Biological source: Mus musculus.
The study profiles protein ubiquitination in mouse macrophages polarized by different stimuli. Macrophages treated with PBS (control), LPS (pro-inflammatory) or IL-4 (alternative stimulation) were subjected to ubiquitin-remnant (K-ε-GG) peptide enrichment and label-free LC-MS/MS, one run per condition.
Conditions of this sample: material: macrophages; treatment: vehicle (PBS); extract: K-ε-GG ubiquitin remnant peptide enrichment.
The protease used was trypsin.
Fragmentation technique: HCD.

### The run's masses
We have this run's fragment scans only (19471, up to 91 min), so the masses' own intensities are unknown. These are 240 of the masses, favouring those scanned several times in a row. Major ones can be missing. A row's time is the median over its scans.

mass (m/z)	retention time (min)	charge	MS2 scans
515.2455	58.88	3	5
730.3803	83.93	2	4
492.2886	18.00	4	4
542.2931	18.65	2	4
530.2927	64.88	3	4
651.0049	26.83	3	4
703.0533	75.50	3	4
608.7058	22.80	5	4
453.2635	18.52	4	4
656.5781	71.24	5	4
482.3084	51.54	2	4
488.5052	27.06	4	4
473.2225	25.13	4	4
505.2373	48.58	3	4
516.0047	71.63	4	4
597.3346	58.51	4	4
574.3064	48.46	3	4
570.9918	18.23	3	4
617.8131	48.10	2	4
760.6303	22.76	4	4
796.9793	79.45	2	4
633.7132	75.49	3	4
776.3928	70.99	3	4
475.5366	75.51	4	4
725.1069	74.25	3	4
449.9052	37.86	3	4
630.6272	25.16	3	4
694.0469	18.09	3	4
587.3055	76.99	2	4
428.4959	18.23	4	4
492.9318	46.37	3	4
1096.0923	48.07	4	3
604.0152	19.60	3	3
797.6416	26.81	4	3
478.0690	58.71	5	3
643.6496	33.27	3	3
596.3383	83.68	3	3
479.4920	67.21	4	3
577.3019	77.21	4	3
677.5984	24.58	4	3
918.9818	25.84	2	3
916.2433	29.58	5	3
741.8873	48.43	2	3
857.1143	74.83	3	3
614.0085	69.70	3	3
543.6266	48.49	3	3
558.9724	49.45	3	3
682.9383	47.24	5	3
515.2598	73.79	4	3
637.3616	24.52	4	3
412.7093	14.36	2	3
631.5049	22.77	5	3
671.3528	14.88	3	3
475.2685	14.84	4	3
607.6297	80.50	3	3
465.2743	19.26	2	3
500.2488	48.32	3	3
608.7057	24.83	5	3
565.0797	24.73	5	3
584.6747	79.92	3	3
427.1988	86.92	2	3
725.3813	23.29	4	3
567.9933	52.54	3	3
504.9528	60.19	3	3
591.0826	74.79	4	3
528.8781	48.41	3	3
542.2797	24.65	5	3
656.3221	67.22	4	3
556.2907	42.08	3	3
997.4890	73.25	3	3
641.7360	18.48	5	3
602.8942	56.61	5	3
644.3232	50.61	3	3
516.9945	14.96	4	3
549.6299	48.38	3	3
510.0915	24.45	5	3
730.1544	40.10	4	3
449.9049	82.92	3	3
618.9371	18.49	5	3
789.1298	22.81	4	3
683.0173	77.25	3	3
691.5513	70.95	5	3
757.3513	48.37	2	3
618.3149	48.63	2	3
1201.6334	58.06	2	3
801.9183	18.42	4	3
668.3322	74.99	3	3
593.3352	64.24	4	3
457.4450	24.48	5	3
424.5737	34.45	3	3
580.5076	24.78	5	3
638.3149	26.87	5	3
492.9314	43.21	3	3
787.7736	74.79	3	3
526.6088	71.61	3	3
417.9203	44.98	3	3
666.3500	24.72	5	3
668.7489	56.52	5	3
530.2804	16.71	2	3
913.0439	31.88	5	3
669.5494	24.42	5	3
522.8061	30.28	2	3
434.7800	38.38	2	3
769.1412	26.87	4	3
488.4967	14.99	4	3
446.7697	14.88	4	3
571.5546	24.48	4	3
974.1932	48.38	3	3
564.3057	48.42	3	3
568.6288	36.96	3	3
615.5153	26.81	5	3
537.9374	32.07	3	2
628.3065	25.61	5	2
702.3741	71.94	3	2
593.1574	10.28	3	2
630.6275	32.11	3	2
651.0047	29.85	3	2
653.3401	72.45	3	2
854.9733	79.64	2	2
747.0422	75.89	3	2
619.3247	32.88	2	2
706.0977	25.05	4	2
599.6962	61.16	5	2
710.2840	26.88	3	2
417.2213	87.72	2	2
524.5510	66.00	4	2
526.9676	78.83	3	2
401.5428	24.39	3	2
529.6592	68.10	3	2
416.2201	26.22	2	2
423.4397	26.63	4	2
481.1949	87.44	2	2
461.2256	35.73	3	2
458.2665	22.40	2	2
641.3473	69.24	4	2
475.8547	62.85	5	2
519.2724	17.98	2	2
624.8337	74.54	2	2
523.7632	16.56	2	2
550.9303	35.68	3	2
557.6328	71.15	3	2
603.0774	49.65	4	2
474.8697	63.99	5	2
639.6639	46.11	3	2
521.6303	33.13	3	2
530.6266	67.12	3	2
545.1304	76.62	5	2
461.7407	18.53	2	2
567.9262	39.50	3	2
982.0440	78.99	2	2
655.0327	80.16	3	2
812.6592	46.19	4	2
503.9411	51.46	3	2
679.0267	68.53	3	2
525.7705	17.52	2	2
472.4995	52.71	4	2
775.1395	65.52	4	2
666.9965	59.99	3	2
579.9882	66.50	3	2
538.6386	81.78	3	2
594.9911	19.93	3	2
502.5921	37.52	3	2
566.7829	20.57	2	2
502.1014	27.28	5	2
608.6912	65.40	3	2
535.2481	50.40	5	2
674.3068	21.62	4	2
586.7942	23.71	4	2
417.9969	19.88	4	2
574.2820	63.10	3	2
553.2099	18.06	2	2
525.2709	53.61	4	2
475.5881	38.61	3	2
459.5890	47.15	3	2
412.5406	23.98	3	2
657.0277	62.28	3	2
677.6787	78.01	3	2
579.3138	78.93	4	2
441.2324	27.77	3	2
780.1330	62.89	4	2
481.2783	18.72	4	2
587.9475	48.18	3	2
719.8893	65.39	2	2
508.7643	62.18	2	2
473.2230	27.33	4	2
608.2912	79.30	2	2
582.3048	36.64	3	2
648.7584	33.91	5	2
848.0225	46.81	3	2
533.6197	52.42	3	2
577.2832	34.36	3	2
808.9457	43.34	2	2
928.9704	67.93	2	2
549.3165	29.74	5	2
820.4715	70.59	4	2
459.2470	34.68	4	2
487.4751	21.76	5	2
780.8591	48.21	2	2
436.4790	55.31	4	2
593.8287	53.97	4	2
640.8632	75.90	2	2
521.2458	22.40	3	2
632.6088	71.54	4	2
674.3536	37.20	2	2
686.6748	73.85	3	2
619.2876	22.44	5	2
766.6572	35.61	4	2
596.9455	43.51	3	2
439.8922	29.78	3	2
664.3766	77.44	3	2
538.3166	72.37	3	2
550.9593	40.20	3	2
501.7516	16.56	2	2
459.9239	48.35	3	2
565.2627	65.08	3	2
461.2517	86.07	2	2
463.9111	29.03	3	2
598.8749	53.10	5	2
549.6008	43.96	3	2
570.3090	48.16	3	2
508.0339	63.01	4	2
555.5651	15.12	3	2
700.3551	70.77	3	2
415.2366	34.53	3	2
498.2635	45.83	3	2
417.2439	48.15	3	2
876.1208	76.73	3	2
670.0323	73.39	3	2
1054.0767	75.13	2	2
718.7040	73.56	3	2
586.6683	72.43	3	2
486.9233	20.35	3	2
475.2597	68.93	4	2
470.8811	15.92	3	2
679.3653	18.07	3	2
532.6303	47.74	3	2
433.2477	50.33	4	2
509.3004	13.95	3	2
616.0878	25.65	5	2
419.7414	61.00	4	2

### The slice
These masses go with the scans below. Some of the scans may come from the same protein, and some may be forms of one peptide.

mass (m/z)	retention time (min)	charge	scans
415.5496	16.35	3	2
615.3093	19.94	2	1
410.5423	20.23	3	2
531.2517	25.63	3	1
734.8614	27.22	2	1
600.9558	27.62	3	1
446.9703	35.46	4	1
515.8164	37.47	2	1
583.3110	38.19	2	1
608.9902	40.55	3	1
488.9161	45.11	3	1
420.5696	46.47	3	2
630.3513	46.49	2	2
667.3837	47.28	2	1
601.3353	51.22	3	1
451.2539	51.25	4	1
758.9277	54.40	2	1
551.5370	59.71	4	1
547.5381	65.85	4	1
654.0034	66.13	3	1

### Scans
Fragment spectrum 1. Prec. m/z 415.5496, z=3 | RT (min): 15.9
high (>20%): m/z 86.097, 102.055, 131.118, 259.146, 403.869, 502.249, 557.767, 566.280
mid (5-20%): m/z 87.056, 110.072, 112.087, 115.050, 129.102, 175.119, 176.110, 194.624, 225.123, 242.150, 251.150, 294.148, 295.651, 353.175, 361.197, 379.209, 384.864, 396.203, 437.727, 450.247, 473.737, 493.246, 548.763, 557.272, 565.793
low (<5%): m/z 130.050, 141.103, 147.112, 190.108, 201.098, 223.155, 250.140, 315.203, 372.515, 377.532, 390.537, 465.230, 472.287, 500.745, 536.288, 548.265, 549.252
What each peak is: 175.119: y1 +R | 194.624: y3++ +GR | 259.146: y4++ +E | 437.727: y6++ +K(+114.04)D | 502.249: y7++ +E | 566.280: y8++ +Q | 242.150: b2 +LQ | 250.140: y4-H2O++ | 493.246: y7-H2O++ | 557.272: y8-H2O++ | 557.767: y8-NH3++ | 225.123: b2-NH3 | 86.097: imm(L/I) | 102.055: imm(E) | 112.087: imm(R-NH3)
Assignment: LQEK(+114.04)DEGRR
Certainty: 80%
Other candidates: LQEEERERR (15%)
Another sequence also explains some of the peaks.
Protein: ATP-binding cassette sub-family G member 1 (Abcg1, Q64343), if the peptide is right

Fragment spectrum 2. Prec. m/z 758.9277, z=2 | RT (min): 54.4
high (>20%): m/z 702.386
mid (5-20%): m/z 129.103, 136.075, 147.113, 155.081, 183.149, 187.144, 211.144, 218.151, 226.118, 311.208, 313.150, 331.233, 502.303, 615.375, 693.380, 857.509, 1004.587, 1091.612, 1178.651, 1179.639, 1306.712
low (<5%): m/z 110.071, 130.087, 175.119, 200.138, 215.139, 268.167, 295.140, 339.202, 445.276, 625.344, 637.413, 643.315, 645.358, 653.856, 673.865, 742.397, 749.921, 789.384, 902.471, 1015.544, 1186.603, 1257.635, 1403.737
What each peak is: 147.113: y1 +K | 218.151: y2 +A | 331.233: y3 +L | 445.276: y4 +N | 502.303: y5 +G | 615.375: y6 +L | 857.509: y7 +K(+114.04) | 1004.587: y8 +F | 1091.612: y9 +S | 1178.651: y10 +S | 625.344: y11++ +A | 1306.712: y12 +G | 653.856: y12++ | 1403.737: y13 +P | 702.386: y13++ | 211.144: b2 +IP | 268.167: b3 +G | 339.202: b4 +A | 902.471: b8 | 1015.544: b9 +L | 1186.603: b11 +GN | 129.103: y1-H2O | 130.087: y1-NH3 | 200.138: y2-H2O | 645.358: y12-NH3++ | 693.380: y13-H2O++ | 183.149: a2 | 311.208: a4 | 749.921: precursor-H2O++ | 155.081: int. PG | 226.118: int. PGA | 313.150: int. PGAS
Assignment: IPGASSFK(+114.04)LGNLAK
Certainty: 99%
Protein: Protein PML (Pml, Q60953)

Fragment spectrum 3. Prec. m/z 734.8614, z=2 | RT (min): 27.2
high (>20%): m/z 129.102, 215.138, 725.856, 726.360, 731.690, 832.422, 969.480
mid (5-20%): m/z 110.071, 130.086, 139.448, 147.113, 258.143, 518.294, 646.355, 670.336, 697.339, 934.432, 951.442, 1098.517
What each peak is: 147.113: y1 +K | 518.294: y3 +K(+114.04)E | 646.355: y4 +Q | 832.422: y5 +W | 969.480: y6 +H | 1098.517: y7 +E | 670.336: y9++ +LQ | 951.442: b7 | 129.102: y1-H2O | 130.086: y1-NH3 | 258.143: y2-H2O | 215.138: a2 | 725.856: precursor-H2O++ | 726.360: precursor-NH3++ | 110.071: imm(H)
Assignment: ELQEHWQK(+114.04)EK
Certainty: 99%
Protein: Sorting nexin-20 (Snx20, Q9D2Y5)

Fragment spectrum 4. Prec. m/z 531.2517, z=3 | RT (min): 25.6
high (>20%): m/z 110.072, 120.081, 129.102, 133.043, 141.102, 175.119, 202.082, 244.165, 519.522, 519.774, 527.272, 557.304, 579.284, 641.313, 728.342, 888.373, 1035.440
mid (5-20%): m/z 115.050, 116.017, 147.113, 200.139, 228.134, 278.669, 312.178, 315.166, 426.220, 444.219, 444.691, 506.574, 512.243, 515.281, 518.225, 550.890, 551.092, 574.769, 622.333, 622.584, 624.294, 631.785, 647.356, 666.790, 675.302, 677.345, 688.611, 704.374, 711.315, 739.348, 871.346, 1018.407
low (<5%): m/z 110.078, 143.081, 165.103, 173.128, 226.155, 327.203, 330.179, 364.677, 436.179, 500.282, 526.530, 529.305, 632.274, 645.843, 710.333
What each peak is: 175.119: y1 +R | 312.178: y2 +H | 426.220: y3 +N | 527.272: y4 +T | 641.313: y5 +N | 728.342: y6 +S | 364.677: y6++ | 888.373: y7 +C(+57.02) | 444.691: y7++ | 1035.440: y8 +F | 518.225: y8++ | 574.769: y9++ +I | 631.785: y10++ +N | 675.302: y11++ +S | 330.179: b2 +K(+114.04)S | 444.219: b3 +N | 557.304: b4 +I | 704.374: b5 +F | 624.294: y5-NH3 | 710.333: y6-H2O | 711.315: y6-NH3 | 871.346: y7-NH3 | 436.179: y7-NH3++ | 1018.407: y8-NH3 | 666.790: y11-NH3++ | 632.274: b10-NH3++ | 200.139: int. NI-CO | 202.082: int. SN | 228.134: int. NI | 315.166: int. SNI | 110.072: imm(H) | 120.081: imm(F) | 133.043: imm(C(cam))
Assignment: K(+114.04)SNIFC(+57.02)SNTNHR
Certainty: 99%
Protein: Protein PML (Pml, Q60953)

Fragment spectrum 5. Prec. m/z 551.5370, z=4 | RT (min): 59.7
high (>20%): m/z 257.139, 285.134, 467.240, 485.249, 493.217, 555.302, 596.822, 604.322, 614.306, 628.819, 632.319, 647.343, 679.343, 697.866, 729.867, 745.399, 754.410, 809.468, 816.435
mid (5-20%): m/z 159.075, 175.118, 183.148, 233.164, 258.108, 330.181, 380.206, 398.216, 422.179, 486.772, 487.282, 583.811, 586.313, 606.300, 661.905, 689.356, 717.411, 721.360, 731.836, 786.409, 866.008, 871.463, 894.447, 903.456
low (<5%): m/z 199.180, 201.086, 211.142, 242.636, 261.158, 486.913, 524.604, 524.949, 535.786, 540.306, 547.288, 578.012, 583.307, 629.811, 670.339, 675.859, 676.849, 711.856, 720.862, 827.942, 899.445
What each peak is: 175.118: y1 +R | 422.179: y3 +C(+57.02)S | 493.217: y4 +A | 606.300: y5 +L | 816.435: y7 +PI | 486.772: y8++ +R | 555.302: y9++ +H | 628.819: y10++ +M(+15.99) | 679.343: y11++ +T | 729.867: y12++ +T | 486.913: y12+++ | 786.409: y13++ +L | 524.604: y13+++ | 903.456: y15++ +SF | 689.356: y17+++ +FL | 285.134: b2 +HF | 398.216: b3 +L | 485.249: b4 +S | 632.319: b5 +F | 745.399: b6 +L | 596.822: y10-CH4SO++ | 647.343: y11-CH4SO++ | 670.339: y11-H2O++ | 697.866: y12-CH4SO++ | 720.862: y12-H2O++ | 754.410: y13-CH4SO++ | 871.463: y15-CH4SO++ | 894.447: y15-H2O++ | 380.206: b3-H2O | 467.240: b4-H2O | 614.306: b5-H2O | 257.139: a2 | 604.322: a5 | 717.411: a6 | 183.148: int. PI-CO | 211.142: int. PI | 233.164: int. FL-CO | 261.158: int. FL | 721.360: y12-H2O++ isotope
Assignment: HFLSFLTTM(+15.99)HRPILAC(+57.02)SR
Certainty: 99%
Protein: Protein PML (Pml, Q60953)

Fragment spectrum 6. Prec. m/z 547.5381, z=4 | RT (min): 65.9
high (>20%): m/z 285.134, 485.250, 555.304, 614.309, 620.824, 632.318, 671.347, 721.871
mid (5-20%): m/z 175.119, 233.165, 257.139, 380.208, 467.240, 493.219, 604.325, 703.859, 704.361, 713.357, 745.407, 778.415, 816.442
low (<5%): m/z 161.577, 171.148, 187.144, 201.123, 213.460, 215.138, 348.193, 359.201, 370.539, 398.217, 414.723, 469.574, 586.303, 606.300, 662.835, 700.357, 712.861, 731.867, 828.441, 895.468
Compared with scan 5, the neutral mass is about 16.00 Da lighter. The peaks in common include that scan's b4, b5, b6, y1, y4, y5, y7 and y9++. Moved by the same mass, divided by the ion's charge: scan 5's y10++ to 620.824, y11++ to 671.347, y12++ to 721.871, y13++ to 778.415, y15++ to 895.468.
What each peak is: 175.119: y1 +R | 493.219: y4 +AC(+57.02)S | 606.300: y5 +L | 816.442: y7 +PI | 555.304: y9++ +HR | 370.539: y9+++ | 620.824: y10++ +M | 671.347: y11++ +T | 721.871: y12++ +T | 778.415: y13++ +L | 895.468: y15++ +SF | 285.134: b2 +HF | 398.217: b3 +L | 485.250: b4 +S | 632.318: b5 +F | 745.407: b6 +L | 662.835: y11-NH3++ | 712.861: y12-H2O++ | 713.357: y12-NH3++ | 380.208: b3-H2O | 467.240: b4-H2O | 614.309: b5-H2O | 828.441: b7-H2O | 414.723: b7-H2O++ | 257.139: a2 | 604.325: a5 | 187.144: int. LT-CO | 201.123: int. LS | 215.138: int. LT | 348.193: int. FLS
Assignment: HFLSFLTTMHRPILAC(+57.02)SR
Certainty: 99%
Protein: Protein PML (Pml, Q60953)

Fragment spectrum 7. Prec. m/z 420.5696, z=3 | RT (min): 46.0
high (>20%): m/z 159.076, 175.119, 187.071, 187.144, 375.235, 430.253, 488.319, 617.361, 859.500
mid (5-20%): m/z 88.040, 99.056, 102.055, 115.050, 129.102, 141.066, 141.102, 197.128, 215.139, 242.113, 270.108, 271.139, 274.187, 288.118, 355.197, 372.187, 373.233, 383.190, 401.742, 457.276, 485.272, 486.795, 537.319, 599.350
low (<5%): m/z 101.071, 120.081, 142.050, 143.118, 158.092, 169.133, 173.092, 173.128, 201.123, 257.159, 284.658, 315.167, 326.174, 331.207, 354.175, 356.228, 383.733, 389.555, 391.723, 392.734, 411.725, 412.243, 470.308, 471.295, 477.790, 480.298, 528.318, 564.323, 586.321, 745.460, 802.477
What each peak is: 175.119: y1 +R | 274.187: y2 +V | 375.235: y3 +T | 488.319: y4 +L | 617.361: y5 +E | 859.500: y6 +K(+114.04) | 430.253: y6++ | 486.795: y7++ +L | 537.319: y8++ +T | 187.071: b2 +DA | 288.118: b3 +T | 158.092: y1-NH3 | 257.159: y2-NH3 | 470.308: y4-H2O | 471.295: y4-NH3 | 599.350: y5-H2O | 477.790: y7-H2O++ | 528.318: y8-H2O++ | 564.323: y9-NH3++ | 270.108: b3-H2O | 383.190: b4-H2O | 88.040: a1 | 159.076: a2 | 173.092: int. AT | 173.128: int. TV-CO | 187.144: int. TL-CO | 197.128: int. TL-H2O | 201.123: int. TV | 215.139: int. TL | 354.175: int. K(+114.04)E-H2O | 356.228: int. LK(+114.04) | 372.187: int. K(+114.04)E | 457.276: int. TLK(+114.04) | 485.272: int. LK(+114.04)E | 586.321: int. TLK(+114.04)E | 102.055: imm(E)
Assignment: DATLK(+114.04)ELTVR
Certainty: 99%
Protein: Sorting nexin-20 (Snx20, Q9D2Y5)

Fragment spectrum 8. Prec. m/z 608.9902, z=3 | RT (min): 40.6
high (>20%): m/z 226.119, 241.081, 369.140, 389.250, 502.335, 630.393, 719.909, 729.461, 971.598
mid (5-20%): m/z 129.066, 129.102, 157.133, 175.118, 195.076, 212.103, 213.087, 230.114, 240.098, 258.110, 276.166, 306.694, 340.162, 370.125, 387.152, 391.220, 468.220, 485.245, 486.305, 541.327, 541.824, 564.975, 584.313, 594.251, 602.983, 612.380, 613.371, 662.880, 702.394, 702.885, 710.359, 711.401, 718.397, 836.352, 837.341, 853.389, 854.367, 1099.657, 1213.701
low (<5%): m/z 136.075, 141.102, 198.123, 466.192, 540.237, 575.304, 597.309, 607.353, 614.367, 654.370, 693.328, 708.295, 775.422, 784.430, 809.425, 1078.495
What each peak is: 175.118: y1 +R | 276.166: y2 +T | 389.250: y3 +L | 502.335: y4 +L | 630.393: y5 +Q | 729.461: y6 +V | 971.598: y7 +K(+114.04) | 486.305: y7++ | 1099.657: y8 +Q | 1213.701: y9 +N | 607.353: y9++ | 719.909: y11++ +PQ | 784.430: y12++ +E | 258.110: b2 +QE | 387.152: b3 +E | 854.367: b7 | 612.380: y5-H2O | 613.371: y5-NH3 | 306.694: y5-H2O++ | 541.327: y8-H2O++ | 541.824: y8-NH3++ | 711.401: y11-NH3++ | 775.422: y12-H2O++ | 240.098: b2-H2O | 241.081: b2-NH3 | 369.140: b3-H2O | 370.125: b3-NH3 | 466.192: b4-H2O | 594.251: b5-H2O | 708.295: b6-H2O | 836.352: b7-H2O | 837.341: b7-NH3 | 1078.495: b8-H2O | 540.237: b8-NH3++ | 230.114: a2 | 602.983: precursor-H2O+++ | 198.123: int. PQ-CO | 226.119: int. PQ | 340.162: int. PQN | 468.220: int. PQNQ | 485.245: int. NQK(+114.04) | 584.313: int. NQK(+114.04)V | 710.359: int. PQNQK(+114.04) | 809.425: int. PQNQK(+114.04)V
Assignment: QEEPQNQK(+114.04)VQLLTR
Certainty: 99%
Protein: Protein PML (Pml, Q60953)

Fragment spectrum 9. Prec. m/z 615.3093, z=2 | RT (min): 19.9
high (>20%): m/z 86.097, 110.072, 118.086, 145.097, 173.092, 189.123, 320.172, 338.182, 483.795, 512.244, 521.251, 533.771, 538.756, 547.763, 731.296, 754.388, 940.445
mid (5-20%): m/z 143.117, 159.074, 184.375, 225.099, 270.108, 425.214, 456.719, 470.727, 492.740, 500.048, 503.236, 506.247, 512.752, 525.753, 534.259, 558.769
What each peak is: 118.086: y1 +V | 189.123: y2 +A | 558.769: y10++ | 338.182: b3 +LSH | 425.214: b4 +S | 512.244: b5 +S | 754.388: b6 +K(+114.04) | 940.445: b8 +GE | 470.727: b8++ | 521.251: b9++ +T | 506.247: y9-H2O++ | 320.172: b3-H2O | 547.763: b10-H2O++ | 145.097: int. TA-CO | 173.092: int. TA | 225.099: int. SH | 86.097: imm(L/I) | 110.072: imm(H)
Assignment: LSHSSK(+114.04)GETAV
Certainty: 99%
Protein: Frizzled-7 (Fzd7, Q61090)

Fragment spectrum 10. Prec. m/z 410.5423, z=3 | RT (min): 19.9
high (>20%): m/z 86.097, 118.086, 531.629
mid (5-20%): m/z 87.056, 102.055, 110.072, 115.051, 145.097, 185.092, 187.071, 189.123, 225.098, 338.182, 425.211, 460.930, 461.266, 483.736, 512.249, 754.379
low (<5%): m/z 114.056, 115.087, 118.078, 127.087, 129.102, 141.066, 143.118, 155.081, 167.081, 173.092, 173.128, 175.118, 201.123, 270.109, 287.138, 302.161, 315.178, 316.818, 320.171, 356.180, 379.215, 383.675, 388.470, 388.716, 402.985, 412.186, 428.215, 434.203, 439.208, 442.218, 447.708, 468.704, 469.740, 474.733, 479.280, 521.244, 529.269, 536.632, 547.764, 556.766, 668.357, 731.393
Same neutral mass as scan 9, in a different charge state and at about the same time. Recurring here: that scan's b3, b4, b5, b6, b9++, y1 and y2.
What each peak is: 118.086: y1 +V | 189.123: y2 +A | 201.123: b2 +LS | 338.182: b3 +H | 425.211: b4 +S | 512.249: b5 +S | 754.379: b6 +K(+114.04) | 521.244: b9++ +GET | 556.766: b10++ +A | 320.171: b3-H2O | 547.764: b10-H2O++ | 173.128: a2 | 145.097: int. TA-CO | 155.081: int. TA-H2O | 173.092: int. TA | 187.071: int. GE | 225.098: int. SH | 86.097: imm(L/I) | 102.055: imm(E) | 110.072: imm(H)
Assignment: LSHSSK(+114.04)GETAV
Certainty: 99%
Protein: Frizzled-7 (Fzd7, Q61090)

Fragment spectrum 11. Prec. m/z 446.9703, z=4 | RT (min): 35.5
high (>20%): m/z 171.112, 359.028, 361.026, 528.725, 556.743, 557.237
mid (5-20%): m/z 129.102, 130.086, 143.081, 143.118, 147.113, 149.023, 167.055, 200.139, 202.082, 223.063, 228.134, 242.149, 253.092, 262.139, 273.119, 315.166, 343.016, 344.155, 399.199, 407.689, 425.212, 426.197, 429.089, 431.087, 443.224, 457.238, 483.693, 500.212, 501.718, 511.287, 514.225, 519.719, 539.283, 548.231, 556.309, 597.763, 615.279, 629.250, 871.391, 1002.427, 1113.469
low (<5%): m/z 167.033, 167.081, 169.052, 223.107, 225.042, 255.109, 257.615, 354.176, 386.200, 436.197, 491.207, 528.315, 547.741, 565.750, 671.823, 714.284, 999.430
What each peak is: 147.113: y1 +K | 262.139: y2 +D | 399.199: y3 +H | 514.225: y4 +D | 257.615: y4++ | 629.250: y5 +D | 871.391: y6 +K(+114.04) | 436.197: y6++ | 1002.427: y7 +M | 501.718: y7++ | 565.750: y8++ +Q | 615.279: y9++ +V | 671.823: y10++ +I | 171.112: b2 +VA | 242.149: b3 +A | 443.224: b5 +SN | 556.309: b6 +I | 129.102: y1-H2O | 130.086: y1-NH3 | 1113.469: y8-NH3 | 556.743: y8-H2O++ | 557.237: y8-NH3++ | 425.212: b5-H2O | 426.197: b5-NH3 | 539.283: b6-NH3 | 143.118: a2 | 528.315: a6 | 143.081: int. AA | 200.139: int. NI-CO | 202.082: int. SN | 228.134: int. NI | 253.092: int. DH | 255.109: int. ASN-H2O | 273.119: int. ASN | 315.166: int. SNI | 344.155: int. AASN | 386.200: int. ASNI
Assignment: VAASNIVQMK(+114.04)DDHDK
Certainty: 99%
Protein: Proteasome subunit beta type-2 (Psmb2, Q9R1P3)

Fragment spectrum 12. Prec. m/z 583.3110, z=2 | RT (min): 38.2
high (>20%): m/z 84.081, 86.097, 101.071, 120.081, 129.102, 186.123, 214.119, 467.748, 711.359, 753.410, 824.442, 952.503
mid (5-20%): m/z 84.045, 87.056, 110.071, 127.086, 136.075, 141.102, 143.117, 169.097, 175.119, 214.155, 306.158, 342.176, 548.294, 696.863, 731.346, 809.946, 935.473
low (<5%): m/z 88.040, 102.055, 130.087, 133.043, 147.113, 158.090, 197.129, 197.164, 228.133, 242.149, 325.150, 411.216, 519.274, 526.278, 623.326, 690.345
What each peak is: 175.119: y1 +R | 306.158: y2 +M | 548.294: y3 +K(+114.04) | 711.359: y4 +Y | 824.442: y5 +L | 952.503: y6 +Q | 214.119: b2 +NV | 342.176: b3 +Q | 158.090: y1-NH3 | 935.473: y6-NH3 | 325.150: b3-NH3 | 87.056: a1 | 186.123: a2 | 214.155: int. QL-CO | 228.133: int. VQ | 242.149: int. QL | 84.045: imm(Q-NH3) | 86.097: imm(L/I) | 101.071: imm(Q) | 136.075: imm(Y)
Assignment: NVQLYK(+114.04)MR
Certainty: 99%
Protein: Proteasome subunit beta type-2 (Psmb2, Q9R1P3)

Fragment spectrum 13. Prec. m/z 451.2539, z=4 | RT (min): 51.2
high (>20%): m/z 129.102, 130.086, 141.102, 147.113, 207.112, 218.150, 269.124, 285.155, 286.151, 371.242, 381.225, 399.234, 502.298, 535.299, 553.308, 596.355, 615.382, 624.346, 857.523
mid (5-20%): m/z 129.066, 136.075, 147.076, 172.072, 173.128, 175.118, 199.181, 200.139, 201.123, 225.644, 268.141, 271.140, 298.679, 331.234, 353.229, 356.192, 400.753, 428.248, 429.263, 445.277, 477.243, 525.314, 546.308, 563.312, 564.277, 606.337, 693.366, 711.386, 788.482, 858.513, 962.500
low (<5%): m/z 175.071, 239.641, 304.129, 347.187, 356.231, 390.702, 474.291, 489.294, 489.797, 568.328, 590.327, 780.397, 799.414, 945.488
Compared with scan 2, the neutral mass is about 285.15 Da heavier. The peaks in common include that scan's y1, y2, y3, y4, y5, y6 and y7. Shifted by that mass: scan 2's b3 to 553.308 (b5 here), b4 to 624.346 (b6 here).
What each peak is: 147.113: y1 +K | 218.150: y2 +A | 331.234: y3 +L | 445.277: y4 +N | 502.298: y5 +G | 615.382: y6 +L | 857.523: y7 +K(+114.04) | 429.263: y7++ | 546.308: y9++ +SF | 286.151: b2 +ER | 399.234: b3 +I | 553.308: b5 +PG | 624.346: b6 +A | 356.192: b7++ +S | 129.102: y1-H2O | 130.086: y1-NH3 | 200.139: y2-H2O | 201.123: y2-NH3 | 428.248: y4-NH3 | 268.141: b2-H2O | 269.124: b2-NH3 | 381.225: b3-H2O | 239.641: b4-H2O++ | 535.299: b5-H2O | 606.337: b6-H2O | 693.366: b7-H2O | 347.187: b7-H2O++ | 780.397: b8-H2O | 390.702: b8-H2O++ | 371.242: a3 | 525.314: a5 | 596.355: a6 | 129.066: int. GA | 147.076: int. SS-CO | 172.072: int. GN | 175.071: int. SS | 285.155: int. LGN | 356.231: int. K(+114.04)L | 477.243: int. SFK(+114.04) | 564.277: int. SSFK(+114.04) | 590.327: int. SFK(+114.04)L
Assignment: ERIPGASSFK(+114.04)LGNLAK
Certainty: 99%
Protein: Protein PML (Pml, Q60953)

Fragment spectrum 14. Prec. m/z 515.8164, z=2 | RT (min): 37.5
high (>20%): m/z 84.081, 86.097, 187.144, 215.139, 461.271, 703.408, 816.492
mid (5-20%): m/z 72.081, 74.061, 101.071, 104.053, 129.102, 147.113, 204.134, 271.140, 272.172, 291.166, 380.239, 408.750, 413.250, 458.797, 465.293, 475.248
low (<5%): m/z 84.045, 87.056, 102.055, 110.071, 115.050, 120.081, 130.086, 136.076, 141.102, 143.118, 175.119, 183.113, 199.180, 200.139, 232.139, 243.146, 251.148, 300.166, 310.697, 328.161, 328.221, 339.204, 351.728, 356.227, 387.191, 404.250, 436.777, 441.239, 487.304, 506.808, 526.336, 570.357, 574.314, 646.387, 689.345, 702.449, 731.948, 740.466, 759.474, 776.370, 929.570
What each peak is: 147.113: y1 +K | 204.134: y2 +G | 291.166: y3 +S | 404.250: y4 +I | 461.271: y5 +G | 703.408: y6 +K(+114.04) | 816.492: y7 +L | 408.750: y7++ | 929.570: y8 +L | 465.293: y8++ | 215.139: b2 +TL | 328.221: b3 +L | 570.357: b4 +K(+114.04) | 740.466: b6 +GI | 129.102: y1-H2O | 130.086: y1-NH3 | 74.061: a1 | 187.144: a2 | 506.808: precursor-H2O++ | 272.172: int. K(+114.04)G-CO | 300.166: int. K(+114.04)G | 356.227: int. LK(+114.04) | 413.250: int. LK(+114.04)G | 526.336: int. LLK(+114.04)G | 84.081: imm(K-NH3) | 86.097: imm(L/I)
Assignment: TLLK(+114.04)GISGK
Certainty: 99%
Protein: ATP-binding cassette sub-family G member 1 (Abcg1, Q64343)

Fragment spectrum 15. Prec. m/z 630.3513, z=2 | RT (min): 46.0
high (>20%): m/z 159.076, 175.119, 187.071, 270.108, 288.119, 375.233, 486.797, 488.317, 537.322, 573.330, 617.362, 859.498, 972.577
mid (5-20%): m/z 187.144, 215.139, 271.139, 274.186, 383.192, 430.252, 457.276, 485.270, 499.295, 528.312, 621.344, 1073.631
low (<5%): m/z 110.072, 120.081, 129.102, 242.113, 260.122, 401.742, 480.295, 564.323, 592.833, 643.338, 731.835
Same neutral mass as scan 7, at another charge and at about the same time. Recurring here: scan 7's y2, y3, y4, y5, y6, y6++, y7++ and y8++.
What each peak is: 175.119: y1 +R | 274.186: y2 +V | 375.233: y3 +T | 488.317: y4 +L | 617.362: y5 +E | 859.498: y6 +K(+114.04) | 430.252: y6++ | 972.577: y7 +L | 486.797: y7++ | 1073.631: y8 +T | 537.322: y8++ | 187.071: b2 +DA | 288.119: b3 +T | 643.338: b5 +LK(+114.04) | 528.312: y8-H2O++ | 564.323: y9-NH3++ | 270.108: b3-H2O | 383.192: b4-H2O | 159.076: a2 | 260.122: a3 | 621.344: precursor-H2O++ | 187.144: int. TL-CO | 215.139: int. TL | 457.276: int. TLK(+114.04) | 485.270: int. LK(+114.04)E
Assignment: DATLK(+114.04)ELTVR
Certainty: 99%
Protein: Sorting nexin-20 (Snx20, Q9D2Y5)

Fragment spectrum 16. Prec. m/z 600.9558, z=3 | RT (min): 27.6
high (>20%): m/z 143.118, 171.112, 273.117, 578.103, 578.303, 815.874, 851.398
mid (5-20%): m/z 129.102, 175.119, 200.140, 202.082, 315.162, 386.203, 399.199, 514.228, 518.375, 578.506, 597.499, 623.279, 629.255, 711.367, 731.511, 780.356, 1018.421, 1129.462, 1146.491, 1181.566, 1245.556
Against scan 11, this peptide measures about 15.99 Da heavier. The peaks in common include scan 11's b2, y3, y4 and y5. Shifted by that mass, divided by the ion's charge: scan 11's y7 to 1018.421, y9++ to 623.279.
What each peak is: 399.199: y3 +HDK | 514.228: y4 +D | 629.255: y5 +D | 1018.421: y7 +M(+15.99)K(+114.04) | 1146.491: y8 +Q | 1245.556: y9 +V | 623.279: y9++ | 780.356: y12++ +SNI | 815.874: y13++ +A | 851.398: y14++ +A | 171.112: b2 +VA | 129.102: y1-H2O | 1129.462: y8-NH3 | 578.303: b10-NH3++ | 143.118: a2 | 202.082: int. SN | 273.117: int. ASN | 386.203: int. ASNI
Assignment: VAASNIVQM(+15.99)K(+114.04)DDHDK
Certainty: 99%
Protein: Proteasome subunit beta type-2 (Psmb2, Q9R1P3)

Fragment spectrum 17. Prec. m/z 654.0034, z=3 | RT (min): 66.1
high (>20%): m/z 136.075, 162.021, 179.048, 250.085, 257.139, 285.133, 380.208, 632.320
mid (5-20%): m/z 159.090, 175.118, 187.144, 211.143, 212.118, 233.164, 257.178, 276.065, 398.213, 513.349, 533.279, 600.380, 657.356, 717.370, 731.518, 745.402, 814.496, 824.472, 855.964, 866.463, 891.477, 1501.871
Compared with scan 5, the neutral mass is about 243.13 Da lighter. Shared peaks include scan 5's b2, b3, b5 and b6. Shifted by that mass: scan 5's y3 to 179.048 (y1 here), y4 to 250.085 (y2 here).
What each peak is: 179.048: y1 +C(+57.02) | 250.085: y2 +A | 866.463: y7 | 285.133: b2 +HF | 398.213: b3 +L | 632.320: b5 +SF | 745.402: b6 +L | 855.964: b14++ | 891.477: b15++ +A | 380.208: b3-H2O | 257.139: a2 | 211.143: int. PI
Assignment: HFLSFLTTM(+15.99)HRPILAC(+57.02)
Certainty: 90%
Protein: Protein PML (Pml, Q60953)

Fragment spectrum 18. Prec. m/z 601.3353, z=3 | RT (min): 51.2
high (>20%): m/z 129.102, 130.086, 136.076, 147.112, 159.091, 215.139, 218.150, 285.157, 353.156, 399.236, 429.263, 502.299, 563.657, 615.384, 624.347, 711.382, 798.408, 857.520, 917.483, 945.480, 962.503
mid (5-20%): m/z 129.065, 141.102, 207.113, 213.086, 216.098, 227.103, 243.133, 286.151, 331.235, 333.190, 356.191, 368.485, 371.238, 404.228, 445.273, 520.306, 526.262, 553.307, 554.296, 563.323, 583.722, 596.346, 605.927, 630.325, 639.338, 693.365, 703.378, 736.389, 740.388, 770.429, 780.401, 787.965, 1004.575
The same neutral mass as scan 13, in a different charge state and at about the same time. Recurring here: scan 13's y1, y2, y3, y4, y5, y6, y7 and y7++.
What each peak is: 147.112: y1 +K | 218.150: y2 +A | 331.235: y3 +L | 445.273: y4 +N | 502.299: y5 +G | 615.384: y6 +L | 857.520: y7 +K(+114.04) | 429.263: y7++ | 1004.575: y8 +F | 286.151: b2 +ER | 399.236: b3 +I | 553.307: b5 +PG | 624.347: b6 +A | 711.382: b7 +S | 356.191: b7++ | 798.408: b8 +S | 945.480: b9 +F | 736.389: b13++ | 129.102: y1-H2O | 130.086: y1-NH3 | 693.365: b7-H2O | 780.401: b8-H2O | 371.238: a3 | 917.483: a9 | 129.065: int. GA | 216.098: int. GAS | 285.157: int. LGN
Assignment: ERIPGASSFK(+114.04)LGNLAK
Certainty: 99%
Protein: Protein PML (Pml, Q60953)

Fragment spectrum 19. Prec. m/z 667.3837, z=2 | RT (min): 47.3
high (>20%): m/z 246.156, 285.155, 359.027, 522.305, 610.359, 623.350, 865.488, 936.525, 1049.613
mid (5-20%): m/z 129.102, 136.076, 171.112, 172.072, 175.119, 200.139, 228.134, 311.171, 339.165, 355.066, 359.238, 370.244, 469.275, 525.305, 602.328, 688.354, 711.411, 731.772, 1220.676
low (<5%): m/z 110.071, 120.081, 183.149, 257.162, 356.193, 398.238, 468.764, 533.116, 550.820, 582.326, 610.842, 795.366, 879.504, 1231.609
What each peak is: 175.119: y1 +R | 246.156: y2 +A | 359.238: y3 +L | 522.305: y4 +Y | 623.350: y5 +T | 865.488: y6 +K(+114.04) | 936.525: y7 +A | 468.764: y7++ | 1049.613: y8 +L | 525.305: y8++ | 582.326: y9++ +N | 1220.676: y10 +G | 610.842: y10++ | 171.112: b2 +LG | 285.155: b3 +N | 398.238: b4 +L | 469.275: b5 +A | 711.411: b6 +K(+114.04) | 602.328: y10-NH3++ | 257.162: a3 | 370.244: a4 | 172.072: int. GN | 200.139: int. NL-CO | 228.134: int. NL | 356.193: int. GNLA | 136.076: imm(Y)
Assignment: LGNLAK(+114.04)TYLAR
Certainty: 99%
Protein: Protein PML (Pml, Q60953)

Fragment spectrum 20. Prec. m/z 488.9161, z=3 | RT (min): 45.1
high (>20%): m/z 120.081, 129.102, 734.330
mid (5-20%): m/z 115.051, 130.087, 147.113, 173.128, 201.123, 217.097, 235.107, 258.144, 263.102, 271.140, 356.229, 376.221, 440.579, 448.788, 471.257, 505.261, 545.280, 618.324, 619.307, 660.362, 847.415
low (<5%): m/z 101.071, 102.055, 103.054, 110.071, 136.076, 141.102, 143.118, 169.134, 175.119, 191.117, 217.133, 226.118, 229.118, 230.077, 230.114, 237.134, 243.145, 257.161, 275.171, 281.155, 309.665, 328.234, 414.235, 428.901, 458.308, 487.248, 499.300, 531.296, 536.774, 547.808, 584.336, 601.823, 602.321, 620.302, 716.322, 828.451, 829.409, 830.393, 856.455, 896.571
What each peak is: 147.113: y1 +K | 275.171: y2 +Q | 376.221: y3 +T | 505.261: y4 +E | 619.307: y5 +N | 734.330: y6 +D | 847.415: y7 +I | 545.280: y8++ +K(+114.04) | 601.823: y9++ +L | 263.102: b2 +FD | 618.324: b4 +LK(+114.04) | 309.665: b4++ | 129.102: y1-H2O | 130.087: y1-NH3 | 257.161: y2-H2O | 258.144: y2-NH3 | 487.248: y4-H2O | 716.322: y6-H2O | 830.393: y7-NH3 | 829.409: b6-NH3 | 235.107: a2 | 201.123: int. DL-CO | 229.118: int. DL | 230.077: int. DN | 230.114: int. TQ | 328.234: int. LK(+114.04)-CO | 356.229: int. LK(+114.04) | 471.257: int. DLK(+114.04) | 584.336: int. DLK(+114.04)I | 101.071: imm(Q) | 102.055: imm(E) | 120.081: imm(F) | 602.321: y9++ isotope
Assignment: FDLK(+114.04)IDNETQK
Certainty: 99%
Protein: Protein PML (Pml, Q60953)

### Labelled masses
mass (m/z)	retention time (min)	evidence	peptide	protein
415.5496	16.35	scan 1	LQEK(+114.04)DEGRR (uncertain)	Abcg1, if the peptide is right
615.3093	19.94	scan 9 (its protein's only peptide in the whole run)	LSHSSK(+114.04)GETAV	Fzd7 (rests on one peptide)
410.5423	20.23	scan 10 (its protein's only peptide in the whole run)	LSHSSK(+114.04)GETAV	Fzd7 (rests on one peptide)
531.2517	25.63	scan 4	K(+114.04)SNIFC(+57.02)SNTNHR	Pml
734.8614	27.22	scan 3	ELQEHWQK(+114.04)EK	Snx20
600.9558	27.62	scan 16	VAASNIVQM(+15.99)K(+114.04)DDHDK	Psmb2
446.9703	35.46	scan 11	VAASNIVQMK(+114.04)DDHDK	Psmb2
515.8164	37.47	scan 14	TLLK(+114.04)GISGK	Abcg1
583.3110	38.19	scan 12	NVQLYK(+114.04)MR	Psmb2
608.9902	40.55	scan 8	QEEPQNQK(+114.04)VQLLTR	Pml
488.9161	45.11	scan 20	FDLK(+114.04)IDNETQK	Pml
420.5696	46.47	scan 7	DATLK(+114.04)ELTVR	Snx20
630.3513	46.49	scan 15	DATLK(+114.04)ELTVR	Snx20
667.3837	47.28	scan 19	LGNLAK(+114.04)TYLAR	Pml
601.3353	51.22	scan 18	ERIPGASSFK(+114.04)LGNLAK	Pml
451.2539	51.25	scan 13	ERIPGASSFK(+114.04)LGNLAK	Pml
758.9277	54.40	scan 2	IPGASSFK(+114.04)LGNLAK	Pml
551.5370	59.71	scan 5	HFLSFLTTM(+15.99)HRPILAC(+57.02)SR	Pml
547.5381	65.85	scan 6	HFLSFLTTMHRPILAC(+57.02)SR	Pml
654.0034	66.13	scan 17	HFLSFLTTM(+15.99)HRPILAC(+57.02)	Pml

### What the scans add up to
- Scans 2, 4, 5, 6, 8, 13, 17, 18, 19 and 20: 8 peptides of Protein PML (Pml, Q60953). These scans cover residues 188-199, 365-378, 623-633, 670-687 and 725-745 of its 885 residues.
- Scans 3, 7 and 15: 2 peptides of Sorting nexin-20 (Snx20, Q9D2Y5). These scans cover residues 56-65 and 300-309 of its 313 residues.
- Scans 11, 12 and 16: 2 peptides of Proteasome subunit beta type-2 (Psmb2, Q9R1P3). These scans cover residues 20-34 and 63-70 of its 201 residues.